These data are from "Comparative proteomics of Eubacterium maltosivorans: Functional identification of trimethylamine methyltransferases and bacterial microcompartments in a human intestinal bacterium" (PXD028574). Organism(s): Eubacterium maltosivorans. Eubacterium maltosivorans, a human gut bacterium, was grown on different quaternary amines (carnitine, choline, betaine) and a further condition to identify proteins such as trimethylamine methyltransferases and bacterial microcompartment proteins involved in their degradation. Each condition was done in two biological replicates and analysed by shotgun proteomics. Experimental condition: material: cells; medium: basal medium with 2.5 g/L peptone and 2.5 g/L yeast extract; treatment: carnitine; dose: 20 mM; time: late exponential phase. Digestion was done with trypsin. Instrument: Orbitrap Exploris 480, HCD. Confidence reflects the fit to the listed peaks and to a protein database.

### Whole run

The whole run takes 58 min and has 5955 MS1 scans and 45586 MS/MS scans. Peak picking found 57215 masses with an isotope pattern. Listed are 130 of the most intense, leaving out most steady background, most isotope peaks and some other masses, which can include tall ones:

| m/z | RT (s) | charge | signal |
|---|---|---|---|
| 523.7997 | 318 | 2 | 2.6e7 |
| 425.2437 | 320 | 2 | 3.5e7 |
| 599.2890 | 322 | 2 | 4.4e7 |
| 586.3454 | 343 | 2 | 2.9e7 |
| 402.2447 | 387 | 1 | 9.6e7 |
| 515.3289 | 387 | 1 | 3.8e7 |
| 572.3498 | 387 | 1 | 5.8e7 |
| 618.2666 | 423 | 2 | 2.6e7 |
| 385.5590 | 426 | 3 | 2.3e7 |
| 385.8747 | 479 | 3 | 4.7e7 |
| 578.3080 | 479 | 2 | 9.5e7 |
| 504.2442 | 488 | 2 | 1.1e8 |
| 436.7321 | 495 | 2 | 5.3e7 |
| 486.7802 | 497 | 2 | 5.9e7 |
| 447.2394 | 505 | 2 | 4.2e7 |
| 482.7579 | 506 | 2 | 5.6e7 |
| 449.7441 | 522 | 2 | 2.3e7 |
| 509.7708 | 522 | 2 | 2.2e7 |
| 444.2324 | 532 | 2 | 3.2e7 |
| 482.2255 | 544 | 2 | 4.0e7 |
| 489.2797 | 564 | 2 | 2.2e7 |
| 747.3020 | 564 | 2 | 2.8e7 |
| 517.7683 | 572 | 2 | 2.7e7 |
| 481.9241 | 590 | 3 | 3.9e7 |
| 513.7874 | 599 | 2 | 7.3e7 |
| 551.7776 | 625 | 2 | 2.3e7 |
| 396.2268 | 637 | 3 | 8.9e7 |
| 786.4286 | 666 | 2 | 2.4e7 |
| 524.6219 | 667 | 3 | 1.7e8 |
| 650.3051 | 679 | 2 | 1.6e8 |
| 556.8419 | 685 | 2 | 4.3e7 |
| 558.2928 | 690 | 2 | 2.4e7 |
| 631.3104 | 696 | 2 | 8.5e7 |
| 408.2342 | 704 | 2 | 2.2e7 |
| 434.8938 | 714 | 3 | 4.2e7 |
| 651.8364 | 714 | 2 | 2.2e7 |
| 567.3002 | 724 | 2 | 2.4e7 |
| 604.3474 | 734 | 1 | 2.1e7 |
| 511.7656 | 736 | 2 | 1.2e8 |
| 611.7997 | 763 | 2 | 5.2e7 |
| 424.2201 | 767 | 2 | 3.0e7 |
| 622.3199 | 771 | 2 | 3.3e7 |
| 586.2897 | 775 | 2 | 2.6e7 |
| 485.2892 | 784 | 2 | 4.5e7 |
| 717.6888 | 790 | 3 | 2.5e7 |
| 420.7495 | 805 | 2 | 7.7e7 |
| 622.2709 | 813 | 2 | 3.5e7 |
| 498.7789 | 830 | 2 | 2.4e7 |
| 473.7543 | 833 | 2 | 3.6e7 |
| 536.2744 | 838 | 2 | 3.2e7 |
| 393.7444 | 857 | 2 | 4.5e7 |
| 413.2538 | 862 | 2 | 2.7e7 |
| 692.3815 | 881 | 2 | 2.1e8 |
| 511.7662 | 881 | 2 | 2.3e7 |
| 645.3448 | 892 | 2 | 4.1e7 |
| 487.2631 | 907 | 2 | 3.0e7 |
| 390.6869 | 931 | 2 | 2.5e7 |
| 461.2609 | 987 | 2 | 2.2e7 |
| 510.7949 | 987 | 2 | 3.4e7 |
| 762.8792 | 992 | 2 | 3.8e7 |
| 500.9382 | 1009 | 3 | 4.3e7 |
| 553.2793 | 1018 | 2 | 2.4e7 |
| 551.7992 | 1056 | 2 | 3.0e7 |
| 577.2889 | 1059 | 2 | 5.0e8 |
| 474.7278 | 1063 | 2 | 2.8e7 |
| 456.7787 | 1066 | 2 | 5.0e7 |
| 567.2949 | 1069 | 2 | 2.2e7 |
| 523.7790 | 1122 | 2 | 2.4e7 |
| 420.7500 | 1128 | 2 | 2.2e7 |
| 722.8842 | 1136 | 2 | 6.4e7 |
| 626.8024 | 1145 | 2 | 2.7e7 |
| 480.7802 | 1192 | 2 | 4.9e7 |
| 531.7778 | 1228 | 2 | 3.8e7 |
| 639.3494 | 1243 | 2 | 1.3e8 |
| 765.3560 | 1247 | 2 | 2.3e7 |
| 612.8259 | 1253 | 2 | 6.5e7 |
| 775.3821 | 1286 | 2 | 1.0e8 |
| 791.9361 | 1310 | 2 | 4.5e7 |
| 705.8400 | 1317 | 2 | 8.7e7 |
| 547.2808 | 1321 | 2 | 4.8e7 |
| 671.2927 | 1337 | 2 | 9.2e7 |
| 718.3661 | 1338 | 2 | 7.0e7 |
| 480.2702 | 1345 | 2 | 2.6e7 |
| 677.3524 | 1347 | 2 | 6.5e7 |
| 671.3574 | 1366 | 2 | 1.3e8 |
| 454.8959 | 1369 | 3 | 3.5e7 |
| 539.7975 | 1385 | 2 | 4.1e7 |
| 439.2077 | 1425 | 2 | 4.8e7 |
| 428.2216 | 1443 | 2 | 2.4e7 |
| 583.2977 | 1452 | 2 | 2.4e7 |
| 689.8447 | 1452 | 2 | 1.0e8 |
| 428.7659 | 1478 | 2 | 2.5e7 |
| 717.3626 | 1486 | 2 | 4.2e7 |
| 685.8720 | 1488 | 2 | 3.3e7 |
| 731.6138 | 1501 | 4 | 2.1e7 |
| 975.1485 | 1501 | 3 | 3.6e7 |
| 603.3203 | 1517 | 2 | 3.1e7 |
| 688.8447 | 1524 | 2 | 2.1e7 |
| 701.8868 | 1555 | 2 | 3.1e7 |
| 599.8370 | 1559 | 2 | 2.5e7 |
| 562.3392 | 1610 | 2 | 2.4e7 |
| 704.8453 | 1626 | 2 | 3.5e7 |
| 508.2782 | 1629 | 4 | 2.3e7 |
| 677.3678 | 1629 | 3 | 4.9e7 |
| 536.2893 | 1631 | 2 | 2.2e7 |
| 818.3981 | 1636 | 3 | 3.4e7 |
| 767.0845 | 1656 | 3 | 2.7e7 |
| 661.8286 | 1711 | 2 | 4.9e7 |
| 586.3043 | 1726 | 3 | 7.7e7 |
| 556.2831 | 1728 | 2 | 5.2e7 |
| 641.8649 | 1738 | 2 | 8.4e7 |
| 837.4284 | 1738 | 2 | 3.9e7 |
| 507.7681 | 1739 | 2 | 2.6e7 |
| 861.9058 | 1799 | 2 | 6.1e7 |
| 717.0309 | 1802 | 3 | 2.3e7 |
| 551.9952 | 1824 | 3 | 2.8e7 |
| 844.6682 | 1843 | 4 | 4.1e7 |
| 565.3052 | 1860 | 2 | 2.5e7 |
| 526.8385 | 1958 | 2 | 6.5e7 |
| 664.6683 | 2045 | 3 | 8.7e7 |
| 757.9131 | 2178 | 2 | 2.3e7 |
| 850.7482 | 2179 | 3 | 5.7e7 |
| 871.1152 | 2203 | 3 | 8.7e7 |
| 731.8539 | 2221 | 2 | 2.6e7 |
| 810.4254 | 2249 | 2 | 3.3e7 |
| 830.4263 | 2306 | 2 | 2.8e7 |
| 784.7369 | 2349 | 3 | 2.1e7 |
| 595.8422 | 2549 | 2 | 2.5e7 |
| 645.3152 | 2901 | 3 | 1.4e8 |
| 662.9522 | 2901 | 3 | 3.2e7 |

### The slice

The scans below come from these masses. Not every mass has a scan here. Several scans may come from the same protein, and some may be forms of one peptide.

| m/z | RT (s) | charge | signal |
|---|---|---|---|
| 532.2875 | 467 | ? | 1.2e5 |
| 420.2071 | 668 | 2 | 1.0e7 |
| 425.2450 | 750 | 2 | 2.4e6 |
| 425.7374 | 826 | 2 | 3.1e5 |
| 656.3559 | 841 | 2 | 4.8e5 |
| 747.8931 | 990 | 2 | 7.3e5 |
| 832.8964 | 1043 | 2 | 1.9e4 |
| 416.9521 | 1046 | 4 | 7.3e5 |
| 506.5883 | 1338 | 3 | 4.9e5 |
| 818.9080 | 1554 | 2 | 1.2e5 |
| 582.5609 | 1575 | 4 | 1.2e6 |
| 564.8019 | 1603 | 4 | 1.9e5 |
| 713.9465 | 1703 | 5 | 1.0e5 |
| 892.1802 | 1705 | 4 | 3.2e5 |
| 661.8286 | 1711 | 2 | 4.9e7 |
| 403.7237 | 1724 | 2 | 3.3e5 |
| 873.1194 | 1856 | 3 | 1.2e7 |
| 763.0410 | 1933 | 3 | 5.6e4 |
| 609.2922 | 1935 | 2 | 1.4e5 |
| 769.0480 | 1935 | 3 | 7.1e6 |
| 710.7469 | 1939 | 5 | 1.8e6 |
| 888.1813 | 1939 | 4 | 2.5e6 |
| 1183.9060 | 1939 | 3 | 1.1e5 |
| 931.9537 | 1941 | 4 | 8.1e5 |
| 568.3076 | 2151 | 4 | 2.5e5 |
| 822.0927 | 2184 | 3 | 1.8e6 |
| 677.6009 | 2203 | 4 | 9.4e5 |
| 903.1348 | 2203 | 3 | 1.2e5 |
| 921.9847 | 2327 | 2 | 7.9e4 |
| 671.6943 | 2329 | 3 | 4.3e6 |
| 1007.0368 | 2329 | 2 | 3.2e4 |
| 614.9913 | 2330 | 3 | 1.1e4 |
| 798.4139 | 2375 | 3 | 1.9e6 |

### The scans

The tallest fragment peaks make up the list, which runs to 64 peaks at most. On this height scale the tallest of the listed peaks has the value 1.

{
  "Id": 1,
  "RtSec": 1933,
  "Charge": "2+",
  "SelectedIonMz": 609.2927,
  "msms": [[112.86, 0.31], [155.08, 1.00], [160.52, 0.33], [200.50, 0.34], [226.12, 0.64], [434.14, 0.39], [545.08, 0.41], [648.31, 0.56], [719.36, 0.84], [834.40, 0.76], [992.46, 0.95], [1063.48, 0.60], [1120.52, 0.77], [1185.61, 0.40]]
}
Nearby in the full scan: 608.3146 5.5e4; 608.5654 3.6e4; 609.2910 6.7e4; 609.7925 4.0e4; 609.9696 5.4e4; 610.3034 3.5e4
Explained peaks: b(2) 155.08, b(3) 226.12, y(7) 719.36, y(8) 834.40, y(10) 992.46, y(12) 1120.52
Proposed peptide: PGAGTDASGQQTK, fairly confident
Source protein: Acyl-CoA dehydrogenase (CPZ25_015210, A0A4P9CAK9)

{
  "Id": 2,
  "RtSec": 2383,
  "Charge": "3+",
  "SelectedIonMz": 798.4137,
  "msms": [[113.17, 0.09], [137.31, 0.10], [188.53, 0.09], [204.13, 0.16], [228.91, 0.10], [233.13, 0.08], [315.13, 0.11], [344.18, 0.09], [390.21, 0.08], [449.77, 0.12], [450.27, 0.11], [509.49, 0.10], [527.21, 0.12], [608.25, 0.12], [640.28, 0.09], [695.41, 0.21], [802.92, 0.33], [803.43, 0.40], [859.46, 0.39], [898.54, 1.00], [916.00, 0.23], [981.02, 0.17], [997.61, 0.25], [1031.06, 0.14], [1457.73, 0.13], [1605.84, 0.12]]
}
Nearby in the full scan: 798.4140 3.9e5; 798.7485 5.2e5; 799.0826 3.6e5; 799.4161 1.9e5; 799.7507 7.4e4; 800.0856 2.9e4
Explained peaks: y(2) 204.13, b(4)-H2O 315.13, TEL internal 344.18, y(8)++ 449.77, PKENLL internal 695.41, y(14)++ 802.92, y(14)++ 13C 803.43, y(15)++ 859.46, y(8) 898.54, y(16)++ 916.00, y(9) 997.61
Proposed peptide: GSSTTELIFEDCIVPKENLLGK, fairly confident
Source protein: Acyl-CoA dehydrogenase (CPZ25_015210, A0A4P9CAK9)

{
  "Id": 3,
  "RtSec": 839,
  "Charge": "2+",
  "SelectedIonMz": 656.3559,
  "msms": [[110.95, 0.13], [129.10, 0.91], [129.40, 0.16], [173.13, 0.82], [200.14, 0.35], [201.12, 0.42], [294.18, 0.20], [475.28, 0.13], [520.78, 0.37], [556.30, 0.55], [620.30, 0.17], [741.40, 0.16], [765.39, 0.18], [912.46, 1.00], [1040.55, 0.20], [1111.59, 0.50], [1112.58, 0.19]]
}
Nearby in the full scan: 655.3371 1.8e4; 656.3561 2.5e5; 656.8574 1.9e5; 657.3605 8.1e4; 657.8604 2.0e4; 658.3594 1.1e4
Explained peaks: y(1)-H2O 129.10, a(2) 173.13, AK internal 200.14, b(2) 201.12, y(2) 294.18, y(8)++ 520.78, y(9)++ 556.30, y(5)-NH3 620.30, y(6) 765.39, y(7) 912.46, y(8) 1040.55, y(9) 1111.59
Proposed peptide: SIAKFQNTQFK, confident
Source protein: Acyl-CoA dehydrogenase (CPZ25_015210, A0A4P9CAK9)

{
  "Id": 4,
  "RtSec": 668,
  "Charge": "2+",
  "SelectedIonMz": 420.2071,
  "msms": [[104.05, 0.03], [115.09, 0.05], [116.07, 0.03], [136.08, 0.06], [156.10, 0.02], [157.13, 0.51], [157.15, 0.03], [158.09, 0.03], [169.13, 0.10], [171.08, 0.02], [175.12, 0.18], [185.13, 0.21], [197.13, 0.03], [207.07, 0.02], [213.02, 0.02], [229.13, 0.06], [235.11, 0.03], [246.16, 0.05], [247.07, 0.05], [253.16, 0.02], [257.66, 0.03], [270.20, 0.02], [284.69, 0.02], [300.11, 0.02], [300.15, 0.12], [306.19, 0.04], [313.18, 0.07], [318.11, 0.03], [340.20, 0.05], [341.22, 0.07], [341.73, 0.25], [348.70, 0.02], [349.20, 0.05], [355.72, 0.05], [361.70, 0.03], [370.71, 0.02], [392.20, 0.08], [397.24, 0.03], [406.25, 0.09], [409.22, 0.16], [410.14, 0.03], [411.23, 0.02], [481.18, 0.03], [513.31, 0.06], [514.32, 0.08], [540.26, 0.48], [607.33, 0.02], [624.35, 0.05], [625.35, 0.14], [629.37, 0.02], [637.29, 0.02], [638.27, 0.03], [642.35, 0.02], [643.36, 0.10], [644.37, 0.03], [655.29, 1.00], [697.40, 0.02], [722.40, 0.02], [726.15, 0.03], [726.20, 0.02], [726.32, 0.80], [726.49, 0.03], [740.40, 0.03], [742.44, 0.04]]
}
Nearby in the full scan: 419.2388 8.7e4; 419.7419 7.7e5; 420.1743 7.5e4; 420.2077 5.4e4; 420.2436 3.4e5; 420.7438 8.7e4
Explained peaks: imm M 104.05, imm Y 136.08, a(2) 157.13, y(1)-NH3 158.09, y(1) 175.12, b(2) 185.13, y(2)-NH3 229.13, YA internal 235.11, y(2) 246.16, DM internal 247.07, b(3) 300.15, ADM internal 318.11, y(3)-NH3 392.20, y(3) 409.22, DMY internal 410.14, ADMY internal 481.18, y(4) 540.26, y(5) 655.29, y(6) 726.32
Proposed peptide: LADMYAR, confident
Source protein: Acyl-CoA dehydrogenase (CPZ25_015210, A0A4P9CAK9)

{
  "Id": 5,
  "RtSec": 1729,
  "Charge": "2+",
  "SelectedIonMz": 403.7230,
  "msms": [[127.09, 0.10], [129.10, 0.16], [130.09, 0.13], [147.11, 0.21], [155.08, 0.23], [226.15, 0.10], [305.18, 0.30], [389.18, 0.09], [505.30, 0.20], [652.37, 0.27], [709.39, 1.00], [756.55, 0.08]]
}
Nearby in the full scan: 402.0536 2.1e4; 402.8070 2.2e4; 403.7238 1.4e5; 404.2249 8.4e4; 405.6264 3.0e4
Explained peaks: a(2) 127.09, y(1)-H2O 129.10, y(1)-NH3 130.09, y(1) 147.11, b(2) 155.08, y(3) 305.18, b(4) 389.18, y(5) 505.30, y(6) 652.37, y(7) 709.39
Proposed peptide: PGFSIGTK, confident
Source protein: Acyl-CoA dehydrogenase (CPZ25_015210, A0A4P9CAK9)

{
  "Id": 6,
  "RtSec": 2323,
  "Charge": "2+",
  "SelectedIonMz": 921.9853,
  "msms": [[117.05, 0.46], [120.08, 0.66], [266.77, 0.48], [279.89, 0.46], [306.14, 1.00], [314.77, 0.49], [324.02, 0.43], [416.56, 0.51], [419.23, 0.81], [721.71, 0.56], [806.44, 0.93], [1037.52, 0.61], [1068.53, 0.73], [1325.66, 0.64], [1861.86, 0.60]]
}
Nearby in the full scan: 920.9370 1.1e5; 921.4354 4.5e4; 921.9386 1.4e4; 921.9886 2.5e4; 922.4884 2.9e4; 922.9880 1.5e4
Explained peaks: imm F 120.08, b(3) 306.14, b(4) 419.23, y(8) 806.44, b(9) 1037.52, y(10) 1068.53, y(12) 1325.66
Proposed peptide: SAFIVEKDFPGFSIGTK, fairly confident
Source protein: Acyl-CoA dehydrogenase (CPZ25_015210, A0A4P9CAK9)

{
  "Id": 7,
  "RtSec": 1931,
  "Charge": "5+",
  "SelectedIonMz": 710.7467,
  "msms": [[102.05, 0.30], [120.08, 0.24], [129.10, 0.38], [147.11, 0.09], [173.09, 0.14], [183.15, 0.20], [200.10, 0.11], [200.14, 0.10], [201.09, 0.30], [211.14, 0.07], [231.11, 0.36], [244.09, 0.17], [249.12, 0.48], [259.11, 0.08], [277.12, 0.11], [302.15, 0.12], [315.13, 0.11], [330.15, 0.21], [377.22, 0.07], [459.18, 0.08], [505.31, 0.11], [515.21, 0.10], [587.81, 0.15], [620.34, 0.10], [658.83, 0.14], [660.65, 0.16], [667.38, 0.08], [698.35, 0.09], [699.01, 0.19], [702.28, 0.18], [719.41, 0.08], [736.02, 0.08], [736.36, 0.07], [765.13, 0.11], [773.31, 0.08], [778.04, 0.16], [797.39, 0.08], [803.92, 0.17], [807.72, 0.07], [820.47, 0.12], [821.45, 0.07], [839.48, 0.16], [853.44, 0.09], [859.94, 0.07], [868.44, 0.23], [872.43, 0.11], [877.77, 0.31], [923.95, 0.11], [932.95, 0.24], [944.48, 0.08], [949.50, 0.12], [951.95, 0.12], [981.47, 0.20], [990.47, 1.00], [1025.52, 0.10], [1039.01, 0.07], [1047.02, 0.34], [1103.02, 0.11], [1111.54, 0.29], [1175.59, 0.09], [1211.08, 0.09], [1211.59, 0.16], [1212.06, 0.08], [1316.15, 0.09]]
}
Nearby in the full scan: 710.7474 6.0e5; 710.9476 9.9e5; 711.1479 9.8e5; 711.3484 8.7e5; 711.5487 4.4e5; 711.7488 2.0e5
Explained peaks: a(1) 102.05, imm F 120.08, y(1)-H2O 129.10, y(1) 147.11, AE-CO internal 173.09, PI-CO internal 183.15, AQ internal 200.10, AK internal 200.14, AE internal 201.09, PI internal 211.14, EN internal 244.09, a(2) 249.12, b(2)-H2O 259.11, b(2) 277.12, AEN internal 315.13, b(3)-H2O 330.15, y(3) 377.22, b(4)-H2O 459.18, y(4) 505.31, y(10)++ 587.81, y(5) 620.34, y(16)+++ 660.65, y(17)+++ 698.35, b(6)-H2O 702.28, y(6) 719.41, b(7)-H2O 773.31, y(13)++ 803.92, y(20)+++ 807.72, y(7) 820.47, y(14)-NH3++ 859.94, y(14)++ 868.44, y(22)+++ 877.77, y(15)-H2O++ 923.95, y(15)++ 932.95, y(8) 949.50, y(16)-H2O++ 981.47, y(16)++ 990.47, y(17)++ 1047.02, y(18)-NH3++ 1103.02, y(18)++ 1111.54, y(20)++ 1211.08, y(20)++ 13C 1211.59, y(22)++ 1316.15
Proposed peptide: EFAENEAKPIAQEIDEEERFPQETVDKMVK, confident
Source protein: Acyl-CoA dehydrogenase (CPZ25_015210, A0A4P9CAK9)

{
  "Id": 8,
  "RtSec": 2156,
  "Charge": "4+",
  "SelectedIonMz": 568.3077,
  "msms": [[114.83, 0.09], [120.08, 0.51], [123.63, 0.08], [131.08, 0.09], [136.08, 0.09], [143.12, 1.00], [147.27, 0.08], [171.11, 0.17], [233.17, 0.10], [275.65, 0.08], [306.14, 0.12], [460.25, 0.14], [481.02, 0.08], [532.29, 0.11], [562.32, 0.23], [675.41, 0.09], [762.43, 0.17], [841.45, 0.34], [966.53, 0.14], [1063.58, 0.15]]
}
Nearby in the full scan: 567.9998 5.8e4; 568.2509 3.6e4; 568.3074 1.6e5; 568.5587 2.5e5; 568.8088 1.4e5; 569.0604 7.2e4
Explained peaks: imm F 120.08, a(2) 143.12, b(2) 171.11, SAF internal 306.14, y(10)++ 532.29, y(5) 562.32, y(6) 675.41, y(7) 762.43, y(15)++ 841.45, y(9) 966.53, y(10) 1063.58
Proposed peptide: GISAFIVEKDFPGFSIGTKEK, fairly confident
Source protein: Acyl-CoA dehydrogenase (CPZ25_015210, A0A4P9CAK9)

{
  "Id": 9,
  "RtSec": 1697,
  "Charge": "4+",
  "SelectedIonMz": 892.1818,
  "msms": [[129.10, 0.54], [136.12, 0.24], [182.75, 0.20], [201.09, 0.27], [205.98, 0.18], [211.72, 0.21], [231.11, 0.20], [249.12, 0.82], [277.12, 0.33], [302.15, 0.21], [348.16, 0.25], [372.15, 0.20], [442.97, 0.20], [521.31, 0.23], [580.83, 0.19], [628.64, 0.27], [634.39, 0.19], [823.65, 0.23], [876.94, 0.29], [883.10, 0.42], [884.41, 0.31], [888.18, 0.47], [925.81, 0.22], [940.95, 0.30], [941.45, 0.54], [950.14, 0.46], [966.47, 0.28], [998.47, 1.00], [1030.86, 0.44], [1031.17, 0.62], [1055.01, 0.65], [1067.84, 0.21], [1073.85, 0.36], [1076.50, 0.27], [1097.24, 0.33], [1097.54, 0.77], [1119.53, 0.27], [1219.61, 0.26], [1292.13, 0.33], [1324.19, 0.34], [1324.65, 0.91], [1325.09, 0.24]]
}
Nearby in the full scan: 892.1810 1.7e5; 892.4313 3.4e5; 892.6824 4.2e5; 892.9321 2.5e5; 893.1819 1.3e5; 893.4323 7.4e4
Against scan 7, the neutral mass is about 16.00 Da heavier. The peaks in common include scan 7's b(2). Shifted by that mass, divided by the ion's charge: scan 7's y(4) to 521.31, y(15)++ to 940.95, y(16)++ to 998.47, y(17)++ to 1055.01, y(18)++ to 1119.53.
Explained peaks: y(1)-H2O 129.10, a(2) 249.12, b(2) 277.12, b(3) 348.16, y(4) 521.31, y(22)+++ 883.10, y(23)+++ 925.81, y(15)++ 940.95, y(15)++ 13C 941.45, y(16)-CH4SO++ 966.47, y(16)++ 998.47, y(17)++ 1055.01, y(18)++ 1119.53
Proposed peptide: EFAENEAKPIAQEIDEEERFPQETVDKM[Oxidation]VK, fairly confident
Source protein: Acyl-CoA dehydrogenase (CPZ25_015210, A0A4P9CAK9)

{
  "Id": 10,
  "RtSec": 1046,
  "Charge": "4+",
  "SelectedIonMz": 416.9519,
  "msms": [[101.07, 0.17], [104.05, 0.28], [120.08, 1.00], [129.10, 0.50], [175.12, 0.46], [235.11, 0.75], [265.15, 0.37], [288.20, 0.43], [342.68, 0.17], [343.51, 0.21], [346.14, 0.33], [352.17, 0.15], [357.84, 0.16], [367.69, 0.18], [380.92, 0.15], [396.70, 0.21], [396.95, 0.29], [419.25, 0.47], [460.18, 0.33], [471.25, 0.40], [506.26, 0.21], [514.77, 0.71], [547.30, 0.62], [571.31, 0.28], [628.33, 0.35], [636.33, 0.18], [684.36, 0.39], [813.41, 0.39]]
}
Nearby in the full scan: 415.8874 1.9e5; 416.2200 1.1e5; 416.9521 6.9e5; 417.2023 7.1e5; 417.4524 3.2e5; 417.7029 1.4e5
Explained peaks: imm Q 101.07, imm M 104.05, imm F 120.08, y(1) 175.12, y(2) 288.20, y(5)++ 342.68, y(8)+++ 343.51, b(3)-CH4SO 346.14, y(3) 419.25, b(4)-CH4SO 460.18, y(7)++ 471.25, y(8)-NH3++ 506.26, y(8)++ 514.77, y(4) 547.30, y(9)++ 571.31, y(10)++ 628.33, y(5) 684.36, y(6) 813.41
Proposed peptide: M[Oxidation]DFNLSKEHQMLR, confident
Source protein: Acyl-CoA dehydrogenase (CPZ25_015210, A0A4P9CAK9)

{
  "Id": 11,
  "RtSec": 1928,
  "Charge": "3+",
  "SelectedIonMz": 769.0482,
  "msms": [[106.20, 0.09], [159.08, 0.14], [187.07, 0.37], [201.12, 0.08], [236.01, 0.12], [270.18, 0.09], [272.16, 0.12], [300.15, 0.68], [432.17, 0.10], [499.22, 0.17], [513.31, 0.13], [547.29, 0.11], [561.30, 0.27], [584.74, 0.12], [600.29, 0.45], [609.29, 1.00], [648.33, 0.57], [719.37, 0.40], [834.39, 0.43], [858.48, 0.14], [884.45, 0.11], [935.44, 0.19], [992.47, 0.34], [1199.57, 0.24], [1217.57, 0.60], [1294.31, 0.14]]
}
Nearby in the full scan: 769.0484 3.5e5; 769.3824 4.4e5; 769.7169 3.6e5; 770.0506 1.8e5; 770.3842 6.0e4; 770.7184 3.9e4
Relative to scan 1, this peptide measures about 1087.55 Da heavier. The two peak together, so the shorter may have broken off the longer in the ion source. The peaks in common include that scan's y(7), y(8) and y(10).
Explained peaks: a(2) 159.08, b(2) 187.07, a(3) 272.16, b(3) 300.15, PGAGTD internal 499.22, y(5) 561.30, y(13)-H2O++ 600.29, y(13)++ 609.29, y(6) 648.33, y(7) 719.37, y(8) 834.39, y(9) 935.44, y(10) 992.47, y(13)-H2O 1199.57, y(13) 1217.57
Proposed peptide: GELLGAFGLTEPGAGTDASGQQTK, fairly confident
Source protein: Acyl-CoA dehydrogenase (CPZ25_015210, A0A4P9CAK9)

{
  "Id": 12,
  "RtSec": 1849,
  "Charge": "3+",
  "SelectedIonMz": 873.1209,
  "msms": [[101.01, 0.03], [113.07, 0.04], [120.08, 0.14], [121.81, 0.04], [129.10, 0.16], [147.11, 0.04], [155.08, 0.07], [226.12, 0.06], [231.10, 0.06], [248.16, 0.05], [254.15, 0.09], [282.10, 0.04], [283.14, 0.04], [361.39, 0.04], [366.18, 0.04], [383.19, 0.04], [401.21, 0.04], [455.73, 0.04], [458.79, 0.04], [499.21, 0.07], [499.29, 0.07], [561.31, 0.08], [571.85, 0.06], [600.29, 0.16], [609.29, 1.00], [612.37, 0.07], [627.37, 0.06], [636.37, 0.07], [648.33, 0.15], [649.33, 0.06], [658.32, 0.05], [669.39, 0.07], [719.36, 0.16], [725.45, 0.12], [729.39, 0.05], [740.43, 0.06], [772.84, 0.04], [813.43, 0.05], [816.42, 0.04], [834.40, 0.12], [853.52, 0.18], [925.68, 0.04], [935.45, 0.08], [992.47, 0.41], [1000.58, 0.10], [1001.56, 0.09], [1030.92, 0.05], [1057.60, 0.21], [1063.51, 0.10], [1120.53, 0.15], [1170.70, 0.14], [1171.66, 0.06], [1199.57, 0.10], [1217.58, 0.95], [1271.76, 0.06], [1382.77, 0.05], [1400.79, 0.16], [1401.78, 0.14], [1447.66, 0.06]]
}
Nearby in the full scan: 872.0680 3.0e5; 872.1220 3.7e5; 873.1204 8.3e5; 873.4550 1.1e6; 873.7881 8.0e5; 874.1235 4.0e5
Compared with scan 11, the neutral mass is about 312.22 Da heavier. Shared peaks include scan 11's y(5), y(6), y(7), y(8), y(9), y(10), y(13) and y(13)++. Moved by the same mass: scan 11's b(2) to 499.29 (b(5) here), b(3) to 612.37 (b(6) here).
Explained peaks: imm F 120.08, y(1)-H2O 129.10, y(1) 147.11, PG internal 155.08, PGA internal 226.12, TE internal 231.10, y(2) 248.16, PGAG internal 283.14, b(5) 499.29, y(5) 561.31, y(13)-H2O++ 600.29, y(13)++ 609.29, b(6) 612.37, b(13)-H2O++ 627.37, b(13)++ 636.37, y(6) 648.33, y(7) 719.36, b(7) 725.45, b(15)-H2O++ 740.43, y(8) 834.40, b(9) 853.52, y(9) 935.45, y(10) 992.47, b(10) 1000.58, b(11) 1057.60, y(11) 1063.51, y(12) 1120.53, b(12) 1170.70, y(13)-H2O 1199.57, y(13) 1217.58, b(13) 1271.76, b(14)-H2O 1382.77, b(14) 1400.79, y(15) 1447.66
Proposed peptide: LAKGELLGAFGLTEPGAGTDASGQQTK, confident
Source protein: Acyl-CoA dehydrogenase (CPZ25_015210, A0A4P9CAK9)

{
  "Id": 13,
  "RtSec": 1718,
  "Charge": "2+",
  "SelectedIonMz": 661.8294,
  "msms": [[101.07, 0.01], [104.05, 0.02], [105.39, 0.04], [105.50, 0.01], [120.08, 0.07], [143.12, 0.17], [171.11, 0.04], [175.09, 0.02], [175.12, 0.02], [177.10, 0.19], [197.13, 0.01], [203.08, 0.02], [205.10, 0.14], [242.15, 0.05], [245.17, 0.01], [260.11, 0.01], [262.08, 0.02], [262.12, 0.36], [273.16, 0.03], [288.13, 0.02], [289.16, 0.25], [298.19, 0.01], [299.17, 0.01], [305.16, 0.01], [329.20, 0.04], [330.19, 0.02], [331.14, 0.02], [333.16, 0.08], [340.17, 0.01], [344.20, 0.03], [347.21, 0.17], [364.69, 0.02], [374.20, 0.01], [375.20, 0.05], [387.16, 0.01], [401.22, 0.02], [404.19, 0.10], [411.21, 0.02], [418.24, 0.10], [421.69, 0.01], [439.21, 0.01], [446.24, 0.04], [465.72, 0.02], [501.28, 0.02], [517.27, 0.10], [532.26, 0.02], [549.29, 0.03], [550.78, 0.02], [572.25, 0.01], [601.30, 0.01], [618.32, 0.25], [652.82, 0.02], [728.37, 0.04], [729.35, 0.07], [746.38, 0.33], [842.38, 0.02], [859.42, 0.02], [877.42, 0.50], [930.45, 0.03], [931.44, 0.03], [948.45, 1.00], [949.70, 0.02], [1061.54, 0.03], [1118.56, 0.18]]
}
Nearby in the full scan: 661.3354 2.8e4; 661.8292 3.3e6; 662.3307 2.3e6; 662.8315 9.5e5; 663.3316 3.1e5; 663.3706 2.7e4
Explained peaks: imm Q 101.07, imm M 104.05, imm F 120.08, GI-CO internal 143.12, GI internal 171.11, AM-CO internal 175.09, y(1) 175.12, a(2) 177.10, AM internal 203.08, b(2) 205.10, GIA internal 242.15, MQ internal 260.11, b(3) 262.12, y(3) 289.16, AMQ internal 331.14, a(4) 347.21, y(7)-H2O++ 364.69, b(4) 375.20, y(4)-NH3 387.16, y(4) 404.19, a(5) 418.24, y(8)++ 439.21, b(5) 446.24, y(9)-H2O++ 465.72, y(5) 517.27, y(11)-H2O++ 550.78, y(6)-NH3 601.30, y(6) 618.32, p-H2O++ 652.82, y(7)-H2O 728.37, y(7)-NH3 729.35, y(7) 746.38, y(8) 877.42, y(9)-H2O 930.45, y(9) 948.45, y(10) 1061.54, y(11) 1118.56
Proposed peptide: GFGIAMQTLDGGR, confident
Source protein: Acyl-CoA dehydrogenase (CPZ25_015210, A0A4P9CAK9)

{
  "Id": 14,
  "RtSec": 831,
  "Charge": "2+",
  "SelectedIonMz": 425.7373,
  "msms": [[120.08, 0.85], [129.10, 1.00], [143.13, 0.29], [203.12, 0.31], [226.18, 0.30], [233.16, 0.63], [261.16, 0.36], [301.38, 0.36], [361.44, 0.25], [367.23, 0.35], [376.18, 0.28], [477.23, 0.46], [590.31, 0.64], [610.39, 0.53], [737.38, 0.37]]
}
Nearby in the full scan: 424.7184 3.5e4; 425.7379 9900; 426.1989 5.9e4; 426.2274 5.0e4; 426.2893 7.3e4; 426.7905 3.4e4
Explained peaks: imm F 120.08, y(1)-H2O 129.10, a(2) 233.16, b(2) 261.16, y(4) 376.18, y(5) 477.23, b(5) 590.31, y(7) 737.38
Proposed peptide: IFITN[Deamidated]GGK, leaning
Source protein: Acyl-CoA dehydrogenase (CPZ25_015210, A0A4P9CAK9), if the peptide is right

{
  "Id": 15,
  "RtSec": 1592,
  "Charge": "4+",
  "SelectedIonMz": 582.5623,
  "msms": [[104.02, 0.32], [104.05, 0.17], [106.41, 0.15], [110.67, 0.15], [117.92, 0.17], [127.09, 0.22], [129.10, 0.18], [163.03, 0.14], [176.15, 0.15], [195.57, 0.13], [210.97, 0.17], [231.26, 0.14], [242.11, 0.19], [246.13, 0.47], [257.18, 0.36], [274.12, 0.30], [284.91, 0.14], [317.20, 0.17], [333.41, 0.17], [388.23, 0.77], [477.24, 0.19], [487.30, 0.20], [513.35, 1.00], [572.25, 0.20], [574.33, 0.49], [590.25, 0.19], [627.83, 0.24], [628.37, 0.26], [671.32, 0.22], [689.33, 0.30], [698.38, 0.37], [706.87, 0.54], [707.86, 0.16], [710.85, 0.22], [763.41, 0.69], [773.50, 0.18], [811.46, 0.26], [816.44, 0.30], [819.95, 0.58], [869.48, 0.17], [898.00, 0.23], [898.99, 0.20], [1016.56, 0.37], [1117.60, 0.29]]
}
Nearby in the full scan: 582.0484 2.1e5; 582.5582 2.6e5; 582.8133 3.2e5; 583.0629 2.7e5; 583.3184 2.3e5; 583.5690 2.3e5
Explained peaks: imm M 104.05, y(1)-H2O 129.10, a(2) 246.13, y(4)++ 257.18, b(2) 274.12, y(4) 513.35, b(6)-H2O 572.25, b(6) 590.25, y(11)++ 627.83, y(5) 628.37, b(7)-H2O 671.32, b(7) 689.33, y(13)++ 706.87, y(14)++ 763.41, y(7) 816.44, y(15)++ 819.95, y(16)++ 869.48, y(17)++ 898.00, y(9) 1016.56, y(10) 1117.60
Proposed peptide: VC[Propionamide]GTTGVILSAHTSLGMDPIRK, leaning
Source protein: Acyl-CoA dehydrogenase (CPZ25_015210, A0A4P9CAK9), if the peptide is right

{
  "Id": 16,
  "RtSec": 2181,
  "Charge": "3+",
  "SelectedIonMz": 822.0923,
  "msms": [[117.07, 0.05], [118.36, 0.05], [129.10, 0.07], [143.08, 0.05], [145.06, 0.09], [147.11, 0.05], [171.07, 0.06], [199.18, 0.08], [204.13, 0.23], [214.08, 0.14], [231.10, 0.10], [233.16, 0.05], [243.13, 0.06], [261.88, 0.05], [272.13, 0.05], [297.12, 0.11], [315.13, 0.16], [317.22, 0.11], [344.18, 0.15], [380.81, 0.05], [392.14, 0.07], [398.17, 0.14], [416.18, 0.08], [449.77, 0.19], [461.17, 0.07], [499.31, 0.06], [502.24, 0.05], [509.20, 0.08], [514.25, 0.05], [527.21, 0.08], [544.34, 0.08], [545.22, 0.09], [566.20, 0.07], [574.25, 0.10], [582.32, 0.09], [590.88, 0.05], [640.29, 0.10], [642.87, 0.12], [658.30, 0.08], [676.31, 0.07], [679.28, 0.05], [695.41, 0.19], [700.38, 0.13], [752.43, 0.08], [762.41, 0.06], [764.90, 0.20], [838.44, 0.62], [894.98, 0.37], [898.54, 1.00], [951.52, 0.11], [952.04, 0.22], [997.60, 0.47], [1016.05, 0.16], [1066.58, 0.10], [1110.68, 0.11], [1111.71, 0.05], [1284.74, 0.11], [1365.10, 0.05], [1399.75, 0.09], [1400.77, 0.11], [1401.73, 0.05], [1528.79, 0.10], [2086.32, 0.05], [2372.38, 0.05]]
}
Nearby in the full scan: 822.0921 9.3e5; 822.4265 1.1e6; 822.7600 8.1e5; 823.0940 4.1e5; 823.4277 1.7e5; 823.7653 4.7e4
Compared with scan 2, the neutral mass is about 71.04 Da heavier. Shared peaks include that scan's y(2), y(8), y(8)++ and y(9). Shifted by that mass, divided by the ion's charge: scan 2's y(14)++ to 838.44, y(15)++ to 894.98, y(16)++ to 951.52.
Explained peaks: a(2) 117.07, y(1)-H2O 129.10, b(2) 145.06, y(1) 147.11, y(2) 204.13, b(3)-H2O 214.08, TE internal 231.10, EL internal 243.13, b(4)-H2O 315.13, y(3) 317.22, TEL internal 344.18, FED internal 392.14, b(5)-H2O 416.18, y(8)++ 449.77, y(9)++ 499.31, y(5) 544.34, b(6)-H2O 545.22, FEDC[Propionamide] internal 566.20, PKENL internal 582.32, y(11)++ 642.87, b(7)-H2O 658.30, b(7) 676.31, PKENLL internal 695.41, y(12)++ 700.38, y(13)++ 764.90, y(14)++ 838.44, y(15)++ 894.98, y(8) 898.54, y(16)++ 951.52, y(9) 997.60, y(17)++ 1016.05, y(18)++ 1066.58, y(10) 1110.68, y(11) 1284.74, y(12) 1399.75, y(13) 1528.79
Proposed peptide: GSSTTELIFEDC[Propionamide]IVPKENLLGK, fairly confident
Source protein: Acyl-CoA dehydrogenase (CPZ25_015210, A0A4P9CAK9)

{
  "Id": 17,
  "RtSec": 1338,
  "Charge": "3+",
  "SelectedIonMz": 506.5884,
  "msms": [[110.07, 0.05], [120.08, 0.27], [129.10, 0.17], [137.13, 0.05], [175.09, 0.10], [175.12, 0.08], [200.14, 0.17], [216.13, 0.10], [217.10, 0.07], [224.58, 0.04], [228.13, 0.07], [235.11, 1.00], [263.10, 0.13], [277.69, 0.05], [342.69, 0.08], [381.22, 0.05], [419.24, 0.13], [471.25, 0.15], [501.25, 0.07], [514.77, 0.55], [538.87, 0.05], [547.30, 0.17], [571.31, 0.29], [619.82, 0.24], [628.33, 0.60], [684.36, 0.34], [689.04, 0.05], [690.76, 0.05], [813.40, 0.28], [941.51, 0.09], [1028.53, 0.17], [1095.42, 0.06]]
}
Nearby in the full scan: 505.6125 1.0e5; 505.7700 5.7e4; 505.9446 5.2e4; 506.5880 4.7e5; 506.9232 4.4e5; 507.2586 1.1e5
Relative to scan 10, the neutral mass is about 147.04 Da lighter. Recurring here: scan 10's y(4), y(5), y(5)++, y(6), y(7)++, y(8)++, y(9)++ and y(10)++.
Explained peaks: imm H 110.07, imm F 120.08, y(1) 175.12, NL-CO internal 200.14, SK internal 216.13, NL internal 228.13, a(2) 235.11, b(2) 263.10, y(5)++ 342.69, y(3) 419.24, y(7)++ 471.25, y(8)++ 514.77, y(4) 547.30, y(9)++ 571.31, y(10)-NH3++ 619.82, y(10)++ 628.33, y(5) 684.36, y(6) 813.40, y(7) 941.51, y(8) 1028.53
Proposed peptide: DFNLSKEHQMLR, confident
Source protein: Acyl-CoA dehydrogenase (CPZ25_015210, A0A4P9CAK9)

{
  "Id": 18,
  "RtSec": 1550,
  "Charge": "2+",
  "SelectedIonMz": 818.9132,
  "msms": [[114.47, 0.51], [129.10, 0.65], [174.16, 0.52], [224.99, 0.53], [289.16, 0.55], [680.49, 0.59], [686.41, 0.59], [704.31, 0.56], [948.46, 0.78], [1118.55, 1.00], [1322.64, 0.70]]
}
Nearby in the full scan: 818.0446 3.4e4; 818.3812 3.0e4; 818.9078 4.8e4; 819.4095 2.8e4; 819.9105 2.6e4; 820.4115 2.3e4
Relative to scan 13, the neutral mass is about 314.17 Da heavier. The peaks in common include scan 13's y(3), y(9) and y(11).
Explained peaks: y(3) 289.16, y(9) 948.46, y(11) 1118.55, y(13) 1322.64
Proposed peptide: EGKGFGIAMQTLDGGR, fairly confident
Source protein: Acyl-CoA dehydrogenase (CPZ25_015210, A0A4P9CAK9)

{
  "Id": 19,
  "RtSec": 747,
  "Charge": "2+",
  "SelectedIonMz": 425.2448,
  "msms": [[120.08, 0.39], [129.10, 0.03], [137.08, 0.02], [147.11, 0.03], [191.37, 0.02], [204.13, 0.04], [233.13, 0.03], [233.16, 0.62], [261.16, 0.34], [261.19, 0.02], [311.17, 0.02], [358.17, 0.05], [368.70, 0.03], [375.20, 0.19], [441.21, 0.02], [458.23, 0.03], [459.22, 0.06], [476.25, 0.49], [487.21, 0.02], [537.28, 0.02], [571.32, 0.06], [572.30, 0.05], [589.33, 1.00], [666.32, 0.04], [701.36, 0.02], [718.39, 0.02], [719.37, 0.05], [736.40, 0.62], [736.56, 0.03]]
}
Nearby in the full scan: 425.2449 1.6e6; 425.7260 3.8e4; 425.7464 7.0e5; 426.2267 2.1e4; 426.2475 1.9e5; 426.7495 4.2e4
Explained peaks: imm F 120.08, y(1)-H2O 129.10, y(1) 147.11, y(2) 204.13, a(2) 233.16, b(2) 261.16, y(4)-NH3 358.17, y(7)++ 368.70, y(4) 375.20, y(5)-H2O 458.23, y(5)-NH3 459.22, y(5) 476.25, b(5)-H2O 571.32, b(5)-NH3 572.30, b(5) 589.33, y(7)-H2O 718.39, y(7)-NH3 719.37, y(7) 736.40
Proposed peptide: IFITNGGK, confident
Source protein: Acyl-CoA dehydrogenase (CPZ25_015210, A0A4P9CAK9)

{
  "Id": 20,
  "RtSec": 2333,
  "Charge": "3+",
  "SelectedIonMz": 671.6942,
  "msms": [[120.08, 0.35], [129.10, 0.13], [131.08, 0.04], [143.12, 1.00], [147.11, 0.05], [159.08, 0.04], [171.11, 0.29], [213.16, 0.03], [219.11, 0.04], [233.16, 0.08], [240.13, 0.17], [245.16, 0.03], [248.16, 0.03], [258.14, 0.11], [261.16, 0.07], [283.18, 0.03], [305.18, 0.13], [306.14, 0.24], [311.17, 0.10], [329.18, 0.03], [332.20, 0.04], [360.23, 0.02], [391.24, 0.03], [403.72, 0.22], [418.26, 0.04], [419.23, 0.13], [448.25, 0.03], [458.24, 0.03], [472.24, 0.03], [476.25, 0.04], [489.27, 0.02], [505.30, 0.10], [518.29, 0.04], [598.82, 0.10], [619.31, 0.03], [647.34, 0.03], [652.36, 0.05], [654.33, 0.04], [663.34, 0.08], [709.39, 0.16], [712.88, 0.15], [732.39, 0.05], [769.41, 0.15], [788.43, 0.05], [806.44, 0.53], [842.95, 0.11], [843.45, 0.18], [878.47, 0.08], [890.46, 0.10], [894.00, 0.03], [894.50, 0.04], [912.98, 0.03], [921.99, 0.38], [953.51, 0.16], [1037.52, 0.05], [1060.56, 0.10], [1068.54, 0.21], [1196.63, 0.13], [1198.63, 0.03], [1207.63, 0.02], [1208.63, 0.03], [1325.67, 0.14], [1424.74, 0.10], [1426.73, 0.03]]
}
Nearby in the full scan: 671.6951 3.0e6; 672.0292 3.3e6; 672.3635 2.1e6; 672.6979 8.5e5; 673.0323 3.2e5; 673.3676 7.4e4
Relative to scan 6, this peptide measures about 170.10 Da heavier. Shared peaks include that scan's y(8), y(10) and y(12). Shifted by that mass: that scan's b(3) to 476.25 (b(5) here), b(9) to 1207.63 (b(11) here).
Explained peaks: imm F 120.08, y(1)-H2O 129.10, SA-CO internal 131.08, a(2) 143.12, y(1) 147.11, SA internal 159.08, b(2) 171.11, IV internal 213.16, AF internal 219.11, FI-CO internal 233.16, b(3)-H2O 240.13, y(2) 248.16, b(3) 258.14, FI internal 261.16, y(3) 305.18, SAF internal 306.14, b(4)-H2O 311.17, b(4) 329.18, AFI internal 332.20, y(8)++ 403.72, y(4) 418.26, ISAF internal 419.23, a(5) 448.25, b(5)-H2O 458.24, VEKD internal 472.24, b(5) 476.25, y(5) 505.30, y(11)++ 598.82, y(6) 652.36, y(12)-H2O++ 654.33, y(12)++ 663.34, y(7) 709.39, y(13)++ 712.88, y(14)++ 769.41, y(8)-H2O 788.43, y(8) 806.44, y(15)++ 842.95, y(15)++ 13C 843.45, y(16)++ 878.47, y(17)-H2O++ 912.98, y(17)++ 921.99, y(9) 953.51, b(10) 1060.56, y(10) 1068.54, y(11) 1196.63, b(11) 1207.63, b(11) 13C 1208.63, y(12) 1325.67, y(13) 1424.74
Proposed peptide: GISAFIVEKDFPGFSIGTK, confident
Source protein: Acyl-CoA dehydrogenase (CPZ25_015210, A0A4P9CAK9)

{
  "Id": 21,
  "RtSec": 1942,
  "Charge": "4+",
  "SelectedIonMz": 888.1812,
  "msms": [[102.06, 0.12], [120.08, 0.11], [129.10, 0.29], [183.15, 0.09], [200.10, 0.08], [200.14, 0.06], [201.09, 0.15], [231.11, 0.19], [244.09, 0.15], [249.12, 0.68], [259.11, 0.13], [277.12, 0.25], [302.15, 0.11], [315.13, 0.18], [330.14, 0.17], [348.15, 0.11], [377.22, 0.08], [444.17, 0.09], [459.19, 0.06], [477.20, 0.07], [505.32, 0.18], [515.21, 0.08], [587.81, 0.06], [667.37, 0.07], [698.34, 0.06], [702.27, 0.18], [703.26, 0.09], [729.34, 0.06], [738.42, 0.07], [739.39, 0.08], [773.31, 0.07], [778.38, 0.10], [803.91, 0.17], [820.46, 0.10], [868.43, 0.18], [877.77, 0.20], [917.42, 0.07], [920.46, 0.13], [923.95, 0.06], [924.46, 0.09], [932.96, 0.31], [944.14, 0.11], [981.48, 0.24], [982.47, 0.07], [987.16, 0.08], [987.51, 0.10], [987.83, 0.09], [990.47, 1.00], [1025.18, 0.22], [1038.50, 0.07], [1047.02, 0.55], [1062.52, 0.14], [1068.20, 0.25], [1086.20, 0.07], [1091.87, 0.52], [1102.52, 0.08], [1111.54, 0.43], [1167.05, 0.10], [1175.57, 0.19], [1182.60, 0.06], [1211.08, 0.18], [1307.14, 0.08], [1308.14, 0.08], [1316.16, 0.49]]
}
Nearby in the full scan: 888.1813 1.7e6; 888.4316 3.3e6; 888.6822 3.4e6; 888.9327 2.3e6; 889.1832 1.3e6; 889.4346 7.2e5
Same neutral mass as scan 7, at another charge and at about the same time. Recurring here: that scan's y(15)++, y(16)++, y(17)++, y(17)+++, y(18)++, y(20)++, y(22)++ and y(22)+++.
Explained peaks: a(1) 102.06, imm F 120.08, y(1)-H2O 129.10, AQ internal 200.10, AK internal 200.14, AE internal 201.09, EN internal 244.09, a(2) 249.12, b(2)-H2O 259.11, b(2) 277.12, AEN internal 315.13, b(3)-H2O 330.14, b(3) 348.15, y(3) 377.22, AENE internal 444.17, b(4)-H2O 459.19, b(4) 477.20, y(4) 505.32, y(10)++ 587.81, y(17)+++ 698.34, b(6)-H2O 702.27, b(6)-NH3 703.26, b(13)++ 729.34, y(12)++ 739.39, b(7)-H2O 773.31, y(13)++ 803.91, y(7) 820.46, y(14)++ 868.43, y(22)+++ 877.77, y(23)+++ 920.46, y(15)-H2O++ 923.95, y(15)-NH3++ 924.46, y(15)++ 932.96, y(24)+++ 944.14, y(16)-H2O++ 981.48, y(25)+++ 987.16, y(16)++ 990.47, y(26)+++ 1025.18, y(17)-NH3++ 1038.50, y(17)++ 1047.02, y(27)+++ 1068.20, y(28)+++ 1091.87, y(18)-H2O++ 1102.52, y(18)++ 1111.54, y(19)-NH3++ 1167.05, y(19)++ 1175.57, b(11)-H2O 1182.60, y(20)++ 1211.08, y(22)-H2O++ 1307.14, y(22)++ 1316.16
Proposed peptide: EFAENEAKPIAQEIDEEERFPQETVDKMVK, confident
Source protein: Acyl-CoA dehydrogenase (CPZ25_015210, A0A4P9CAK9)

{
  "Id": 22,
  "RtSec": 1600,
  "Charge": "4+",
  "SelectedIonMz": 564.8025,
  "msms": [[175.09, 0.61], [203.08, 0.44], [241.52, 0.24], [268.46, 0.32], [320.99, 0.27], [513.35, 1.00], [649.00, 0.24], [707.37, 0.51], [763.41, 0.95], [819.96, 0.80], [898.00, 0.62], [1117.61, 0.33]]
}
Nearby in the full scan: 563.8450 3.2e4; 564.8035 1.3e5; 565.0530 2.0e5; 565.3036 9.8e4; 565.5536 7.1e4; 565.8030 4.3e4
Explained peaks: a(2) 175.09, b(2) 203.08, y(4) 513.35, y(14)++ 763.41, y(15)++ 819.96, y(17)++ 898.00, y(10) 1117.61
Proposed peptide: VCGTTGVILSAHTSLGMDPIRK, fairly confident
Source protein: Acyl-CoA dehydrogenase (CPZ25_015210, A0A4P9CAK9)

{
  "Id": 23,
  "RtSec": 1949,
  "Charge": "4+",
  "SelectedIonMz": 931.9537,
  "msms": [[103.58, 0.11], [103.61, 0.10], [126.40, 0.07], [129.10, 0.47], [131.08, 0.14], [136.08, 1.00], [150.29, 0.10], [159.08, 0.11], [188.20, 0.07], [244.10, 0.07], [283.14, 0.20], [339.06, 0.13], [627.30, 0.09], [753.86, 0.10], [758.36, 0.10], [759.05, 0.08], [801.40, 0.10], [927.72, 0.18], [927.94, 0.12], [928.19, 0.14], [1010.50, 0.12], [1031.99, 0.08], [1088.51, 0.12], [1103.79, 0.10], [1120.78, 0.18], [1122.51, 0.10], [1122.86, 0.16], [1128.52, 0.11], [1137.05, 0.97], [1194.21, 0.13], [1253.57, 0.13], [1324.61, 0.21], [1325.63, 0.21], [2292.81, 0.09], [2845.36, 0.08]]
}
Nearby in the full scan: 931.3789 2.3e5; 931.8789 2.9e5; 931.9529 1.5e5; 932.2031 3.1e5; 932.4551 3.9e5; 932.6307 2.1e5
Explained peaks: y(1)-H2O 129.10, imm Y 136.08, b(10)++ 627.30, y(12)++ 753.86, y(19)+++ 758.36, p-NH3++++ 927.72, b(8) 1010.50, y(17)++ 1031.99, y(18)++ 1088.51, y(19)-NH3++ 1128.52, y(19)++ 1137.05, b(10) 1253.57, b(11) 1324.61
Proposed peptide: TLYREFAENEAKPIAQEIDEEERFPQETVDK, tentative
Source protein: Acyl-CoA dehydrogenase (CPZ25_015210, A0A4P9CAK9), if the peptide is right

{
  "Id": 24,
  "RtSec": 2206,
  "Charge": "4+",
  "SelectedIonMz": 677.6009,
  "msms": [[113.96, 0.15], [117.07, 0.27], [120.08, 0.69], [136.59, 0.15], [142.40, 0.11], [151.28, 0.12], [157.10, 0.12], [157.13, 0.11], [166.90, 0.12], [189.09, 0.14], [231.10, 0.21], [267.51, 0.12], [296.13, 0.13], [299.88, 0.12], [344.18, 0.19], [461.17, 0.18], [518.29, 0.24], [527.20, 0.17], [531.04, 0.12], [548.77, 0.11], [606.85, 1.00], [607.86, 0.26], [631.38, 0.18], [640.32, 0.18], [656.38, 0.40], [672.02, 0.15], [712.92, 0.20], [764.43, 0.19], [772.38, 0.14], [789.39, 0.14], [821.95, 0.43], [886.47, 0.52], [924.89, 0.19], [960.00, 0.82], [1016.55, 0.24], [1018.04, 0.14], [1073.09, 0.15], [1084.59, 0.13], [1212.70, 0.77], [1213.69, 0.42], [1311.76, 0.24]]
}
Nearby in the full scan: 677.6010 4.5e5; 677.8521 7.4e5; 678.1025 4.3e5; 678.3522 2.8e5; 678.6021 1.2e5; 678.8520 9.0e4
Against scan 2, the neutral mass is about 314.16 Da heavier. Shifted by that mass, divided by the ion's charge: scan 2's y(2) to 518.29 (y(5) here), y(8) to 1212.70 (y(11) here), y(8)++ to 606.85 (y(11)++ here), y(9) to 1311.76 (y(12) here), y(14)++ to 960.00 (y(17)++ here).
Explained peaks: a(2) 117.07, imm F 120.08, ST internal 189.09, TE internal 231.10, TEL internal 344.18, EDCI internal 461.17, y(5) 518.29, y(11)++ 606.85, y(6) 631.38, y(12)++ 656.38, y(13)++ 712.92, y(14)++ 764.43, b(8) 789.39, y(15)++ 821.95, y(16)++ 886.47, y(17)++ 960.00, y(18)++ 1016.55, y(19)++ 1073.09, y(11) 1212.70, y(12) 1311.76
Proposed peptide: GSSTTELIFEDCIVPKENLLGKEGK, fairly confident
Source protein: Acyl-CoA dehydrogenase (CPZ25_015210, A0A4P9CAK9)

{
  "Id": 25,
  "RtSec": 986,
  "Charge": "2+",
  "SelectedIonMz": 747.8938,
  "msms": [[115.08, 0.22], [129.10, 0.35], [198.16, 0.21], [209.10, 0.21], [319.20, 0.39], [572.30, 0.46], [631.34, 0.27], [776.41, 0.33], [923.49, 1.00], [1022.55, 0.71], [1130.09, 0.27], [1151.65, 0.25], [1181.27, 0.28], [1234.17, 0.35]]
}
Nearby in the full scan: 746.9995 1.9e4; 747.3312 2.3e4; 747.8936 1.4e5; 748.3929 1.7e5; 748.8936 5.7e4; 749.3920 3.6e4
Explained peaks: y(1)-H2O 129.10, y(3) 319.20, b(5) 572.30, y(12)-NH3++ 631.34, y(8) 776.41, y(9) 923.49, y(10) 1022.55
Proposed peptide: DTQKVFSVEAATAK, fairly confident
Source protein: Acyl-CoA dehydrogenase (CPZ25_015210, A0A4P9CAK9)

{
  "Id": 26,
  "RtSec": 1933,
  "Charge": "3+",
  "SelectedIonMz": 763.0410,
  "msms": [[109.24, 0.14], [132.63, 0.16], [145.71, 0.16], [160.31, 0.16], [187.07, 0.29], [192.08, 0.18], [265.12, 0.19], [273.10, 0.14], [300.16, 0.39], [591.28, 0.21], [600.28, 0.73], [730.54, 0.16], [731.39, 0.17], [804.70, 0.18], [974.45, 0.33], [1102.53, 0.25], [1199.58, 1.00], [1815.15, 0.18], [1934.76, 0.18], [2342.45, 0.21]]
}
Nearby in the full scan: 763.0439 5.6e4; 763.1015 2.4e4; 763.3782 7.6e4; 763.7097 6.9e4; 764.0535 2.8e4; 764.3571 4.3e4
Explained peaks: b(2) 187.07, b(3) 300.16, y(13)-H2O++ 591.28, y(13)++ 600.28, y(10) 974.45, y(12) 1102.53, y(13) 1199.58
Proposed peptide: GELLGAFGLTEPGAGT[Dehydrated]DASGQQTK, doubtful; GELLGAFGLTEPGAGTDASGQQT[Dehydrated]K, doubtful; GELLGAFGLTEPGAGTDAS[Dehydrated]GQQTK, doubtful; GELLGAFGLTEPGAGTD[Dehydrated]ASGQQTK, doubtful
The fragments leave the site open.
Source protein: Acyl-CoA dehydrogenase (CPZ25_015210, A0A4P9CAK9), if the peptide is right

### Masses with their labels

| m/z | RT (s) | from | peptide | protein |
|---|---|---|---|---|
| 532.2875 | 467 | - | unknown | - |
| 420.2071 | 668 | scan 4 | LADMYAR | Acyl-CoA dehydrogenase (A0A4P9CAK9) |
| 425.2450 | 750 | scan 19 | IFITNGGK | Acyl-CoA dehydrogenase (A0A4P9CAK9) |
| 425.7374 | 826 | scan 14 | IFITN[Deamidated]GGK (uncertain) | Acyl-CoA dehydrogenase (A0A4P9CAK9), if the peptide is right |
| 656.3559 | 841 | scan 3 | SIAKFQNTQFK | Acyl-CoA dehydrogenase (A0A4P9CAK9) |
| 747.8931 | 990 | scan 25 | DTQKVFSVEAATAK | Acyl-CoA dehydrogenase (A0A4P9CAK9) |
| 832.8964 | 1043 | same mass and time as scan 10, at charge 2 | M[Oxidation]DFNLSKEHQMLR | Acyl-CoA dehydrogenase (A0A4P9CAK9) |
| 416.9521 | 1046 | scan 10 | M[Oxidation]DFNLSKEHQMLR | Acyl-CoA dehydrogenase (A0A4P9CAK9) |
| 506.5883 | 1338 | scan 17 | DFNLSKEHQMLR | Acyl-CoA dehydrogenase (A0A4P9CAK9) |
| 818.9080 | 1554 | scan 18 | EGKGFGIAMQTLDGGR | Acyl-CoA dehydrogenase (A0A4P9CAK9) |
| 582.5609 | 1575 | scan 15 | VC[Propionamide]GTTGVILSAHTSLGMDPIRK (uncertain) | Acyl-CoA dehydrogenase (A0A4P9CAK9), if the peptide is right |
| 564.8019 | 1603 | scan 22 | VCGTTGVILSAHTSLGMDPIRK | Acyl-CoA dehydrogenase (A0A4P9CAK9) |
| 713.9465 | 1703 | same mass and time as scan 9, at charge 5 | EFAENEAKPIAQEIDEEERFPQETVDKM[Oxidation]VK | Acyl-CoA dehydrogenase (A0A4P9CAK9) |
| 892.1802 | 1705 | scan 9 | EFAENEAKPIAQEIDEEERFPQETVDKM[Oxidation]VK | Acyl-CoA dehydrogenase (A0A4P9CAK9) |
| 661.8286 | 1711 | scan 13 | GFGIAMQTLDGGR | Acyl-CoA dehydrogenase (A0A4P9CAK9) |
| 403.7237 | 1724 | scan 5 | PGFSIGTK | Acyl-CoA dehydrogenase (A0A4P9CAK9) |
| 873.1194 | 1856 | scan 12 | LAKGELLGAFGLTEPGAGTDASGQQTK | Acyl-CoA dehydrogenase (A0A4P9CAK9) |
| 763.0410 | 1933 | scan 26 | GELLGAFGLTEPGAGT[Dehydrated]DASGQQTK (only a guess) | Acyl-CoA dehydrogenase (A0A4P9CAK9), if the peptide is right |
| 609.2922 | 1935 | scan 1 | PGAGTDASGQQTK | Acyl-CoA dehydrogenase (A0A4P9CAK9) |
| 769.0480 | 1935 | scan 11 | GELLGAFGLTEPGAGTDASGQQTK | Acyl-CoA dehydrogenase (A0A4P9CAK9) |
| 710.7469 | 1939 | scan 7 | EFAENEAKPIAQEIDEEERFPQETVDKMVK | Acyl-CoA dehydrogenase (A0A4P9CAK9) |
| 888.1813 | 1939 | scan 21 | EFAENEAKPIAQEIDEEERFPQETVDKMVK | Acyl-CoA dehydrogenase (A0A4P9CAK9) |
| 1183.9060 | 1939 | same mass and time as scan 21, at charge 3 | EFAENEAKPIAQEIDEEERFPQETVDKMVK | Acyl-CoA dehydrogenase (A0A4P9CAK9) |
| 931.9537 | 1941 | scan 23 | TLYREFAENEAKPIAQEIDEEERFPQETVDK (uncertain) | Acyl-CoA dehydrogenase (A0A4P9CAK9), if the peptide is right |
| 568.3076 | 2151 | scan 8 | GISAFIVEKDFPGFSIGTKEK | Acyl-CoA dehydrogenase (A0A4P9CAK9) |
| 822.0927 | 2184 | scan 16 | GSSTTELIFEDC[Propionamide]IVPKENLLGK | Acyl-CoA dehydrogenase (A0A4P9CAK9) |
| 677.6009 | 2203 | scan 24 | GSSTTELIFEDCIVPKENLLGKEGK | Acyl-CoA dehydrogenase (A0A4P9CAK9) |
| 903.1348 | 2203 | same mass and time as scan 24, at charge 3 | GSSTTELIFEDCIVPKENLLGKEGK | Acyl-CoA dehydrogenase (A0A4P9CAK9) |
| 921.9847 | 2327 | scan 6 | SAFIVEKDFPGFSIGTK | Acyl-CoA dehydrogenase (A0A4P9CAK9) |
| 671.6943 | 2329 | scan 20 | GISAFIVEKDFPGFSIGTK | Acyl-CoA dehydrogenase (A0A4P9CAK9) |
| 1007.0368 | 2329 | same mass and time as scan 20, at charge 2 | GISAFIVEKDFPGFSIGTK | Acyl-CoA dehydrogenase (A0A4P9CAK9) |
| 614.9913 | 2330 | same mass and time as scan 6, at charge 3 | SAFIVEKDFPGFSIGTK | Acyl-CoA dehydrogenase (A0A4P9CAK9) |
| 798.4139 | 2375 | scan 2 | GSSTTELIFEDCIVPKENLLGK | Acyl-CoA dehydrogenase (A0A4P9CAK9) |

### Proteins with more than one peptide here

- Scans 1, 2, 3, 4, 5, 6, 7, 8, 9, 10, 11, 12, 13, 16, 17, 18, 19, 20, 21, 22, 24 and 25: 19 peptides of Acyl-CoA dehydrogenase (CPZ25_015210, A0A4P9CAK9). These scans cover residues 1-13, 18-47, 79-100, 114-140, 155-162, 180-200, 206-243, 274-291 and 307-320 of its 379 residues. Scans 14, 15, 23 and 26 may belong here too.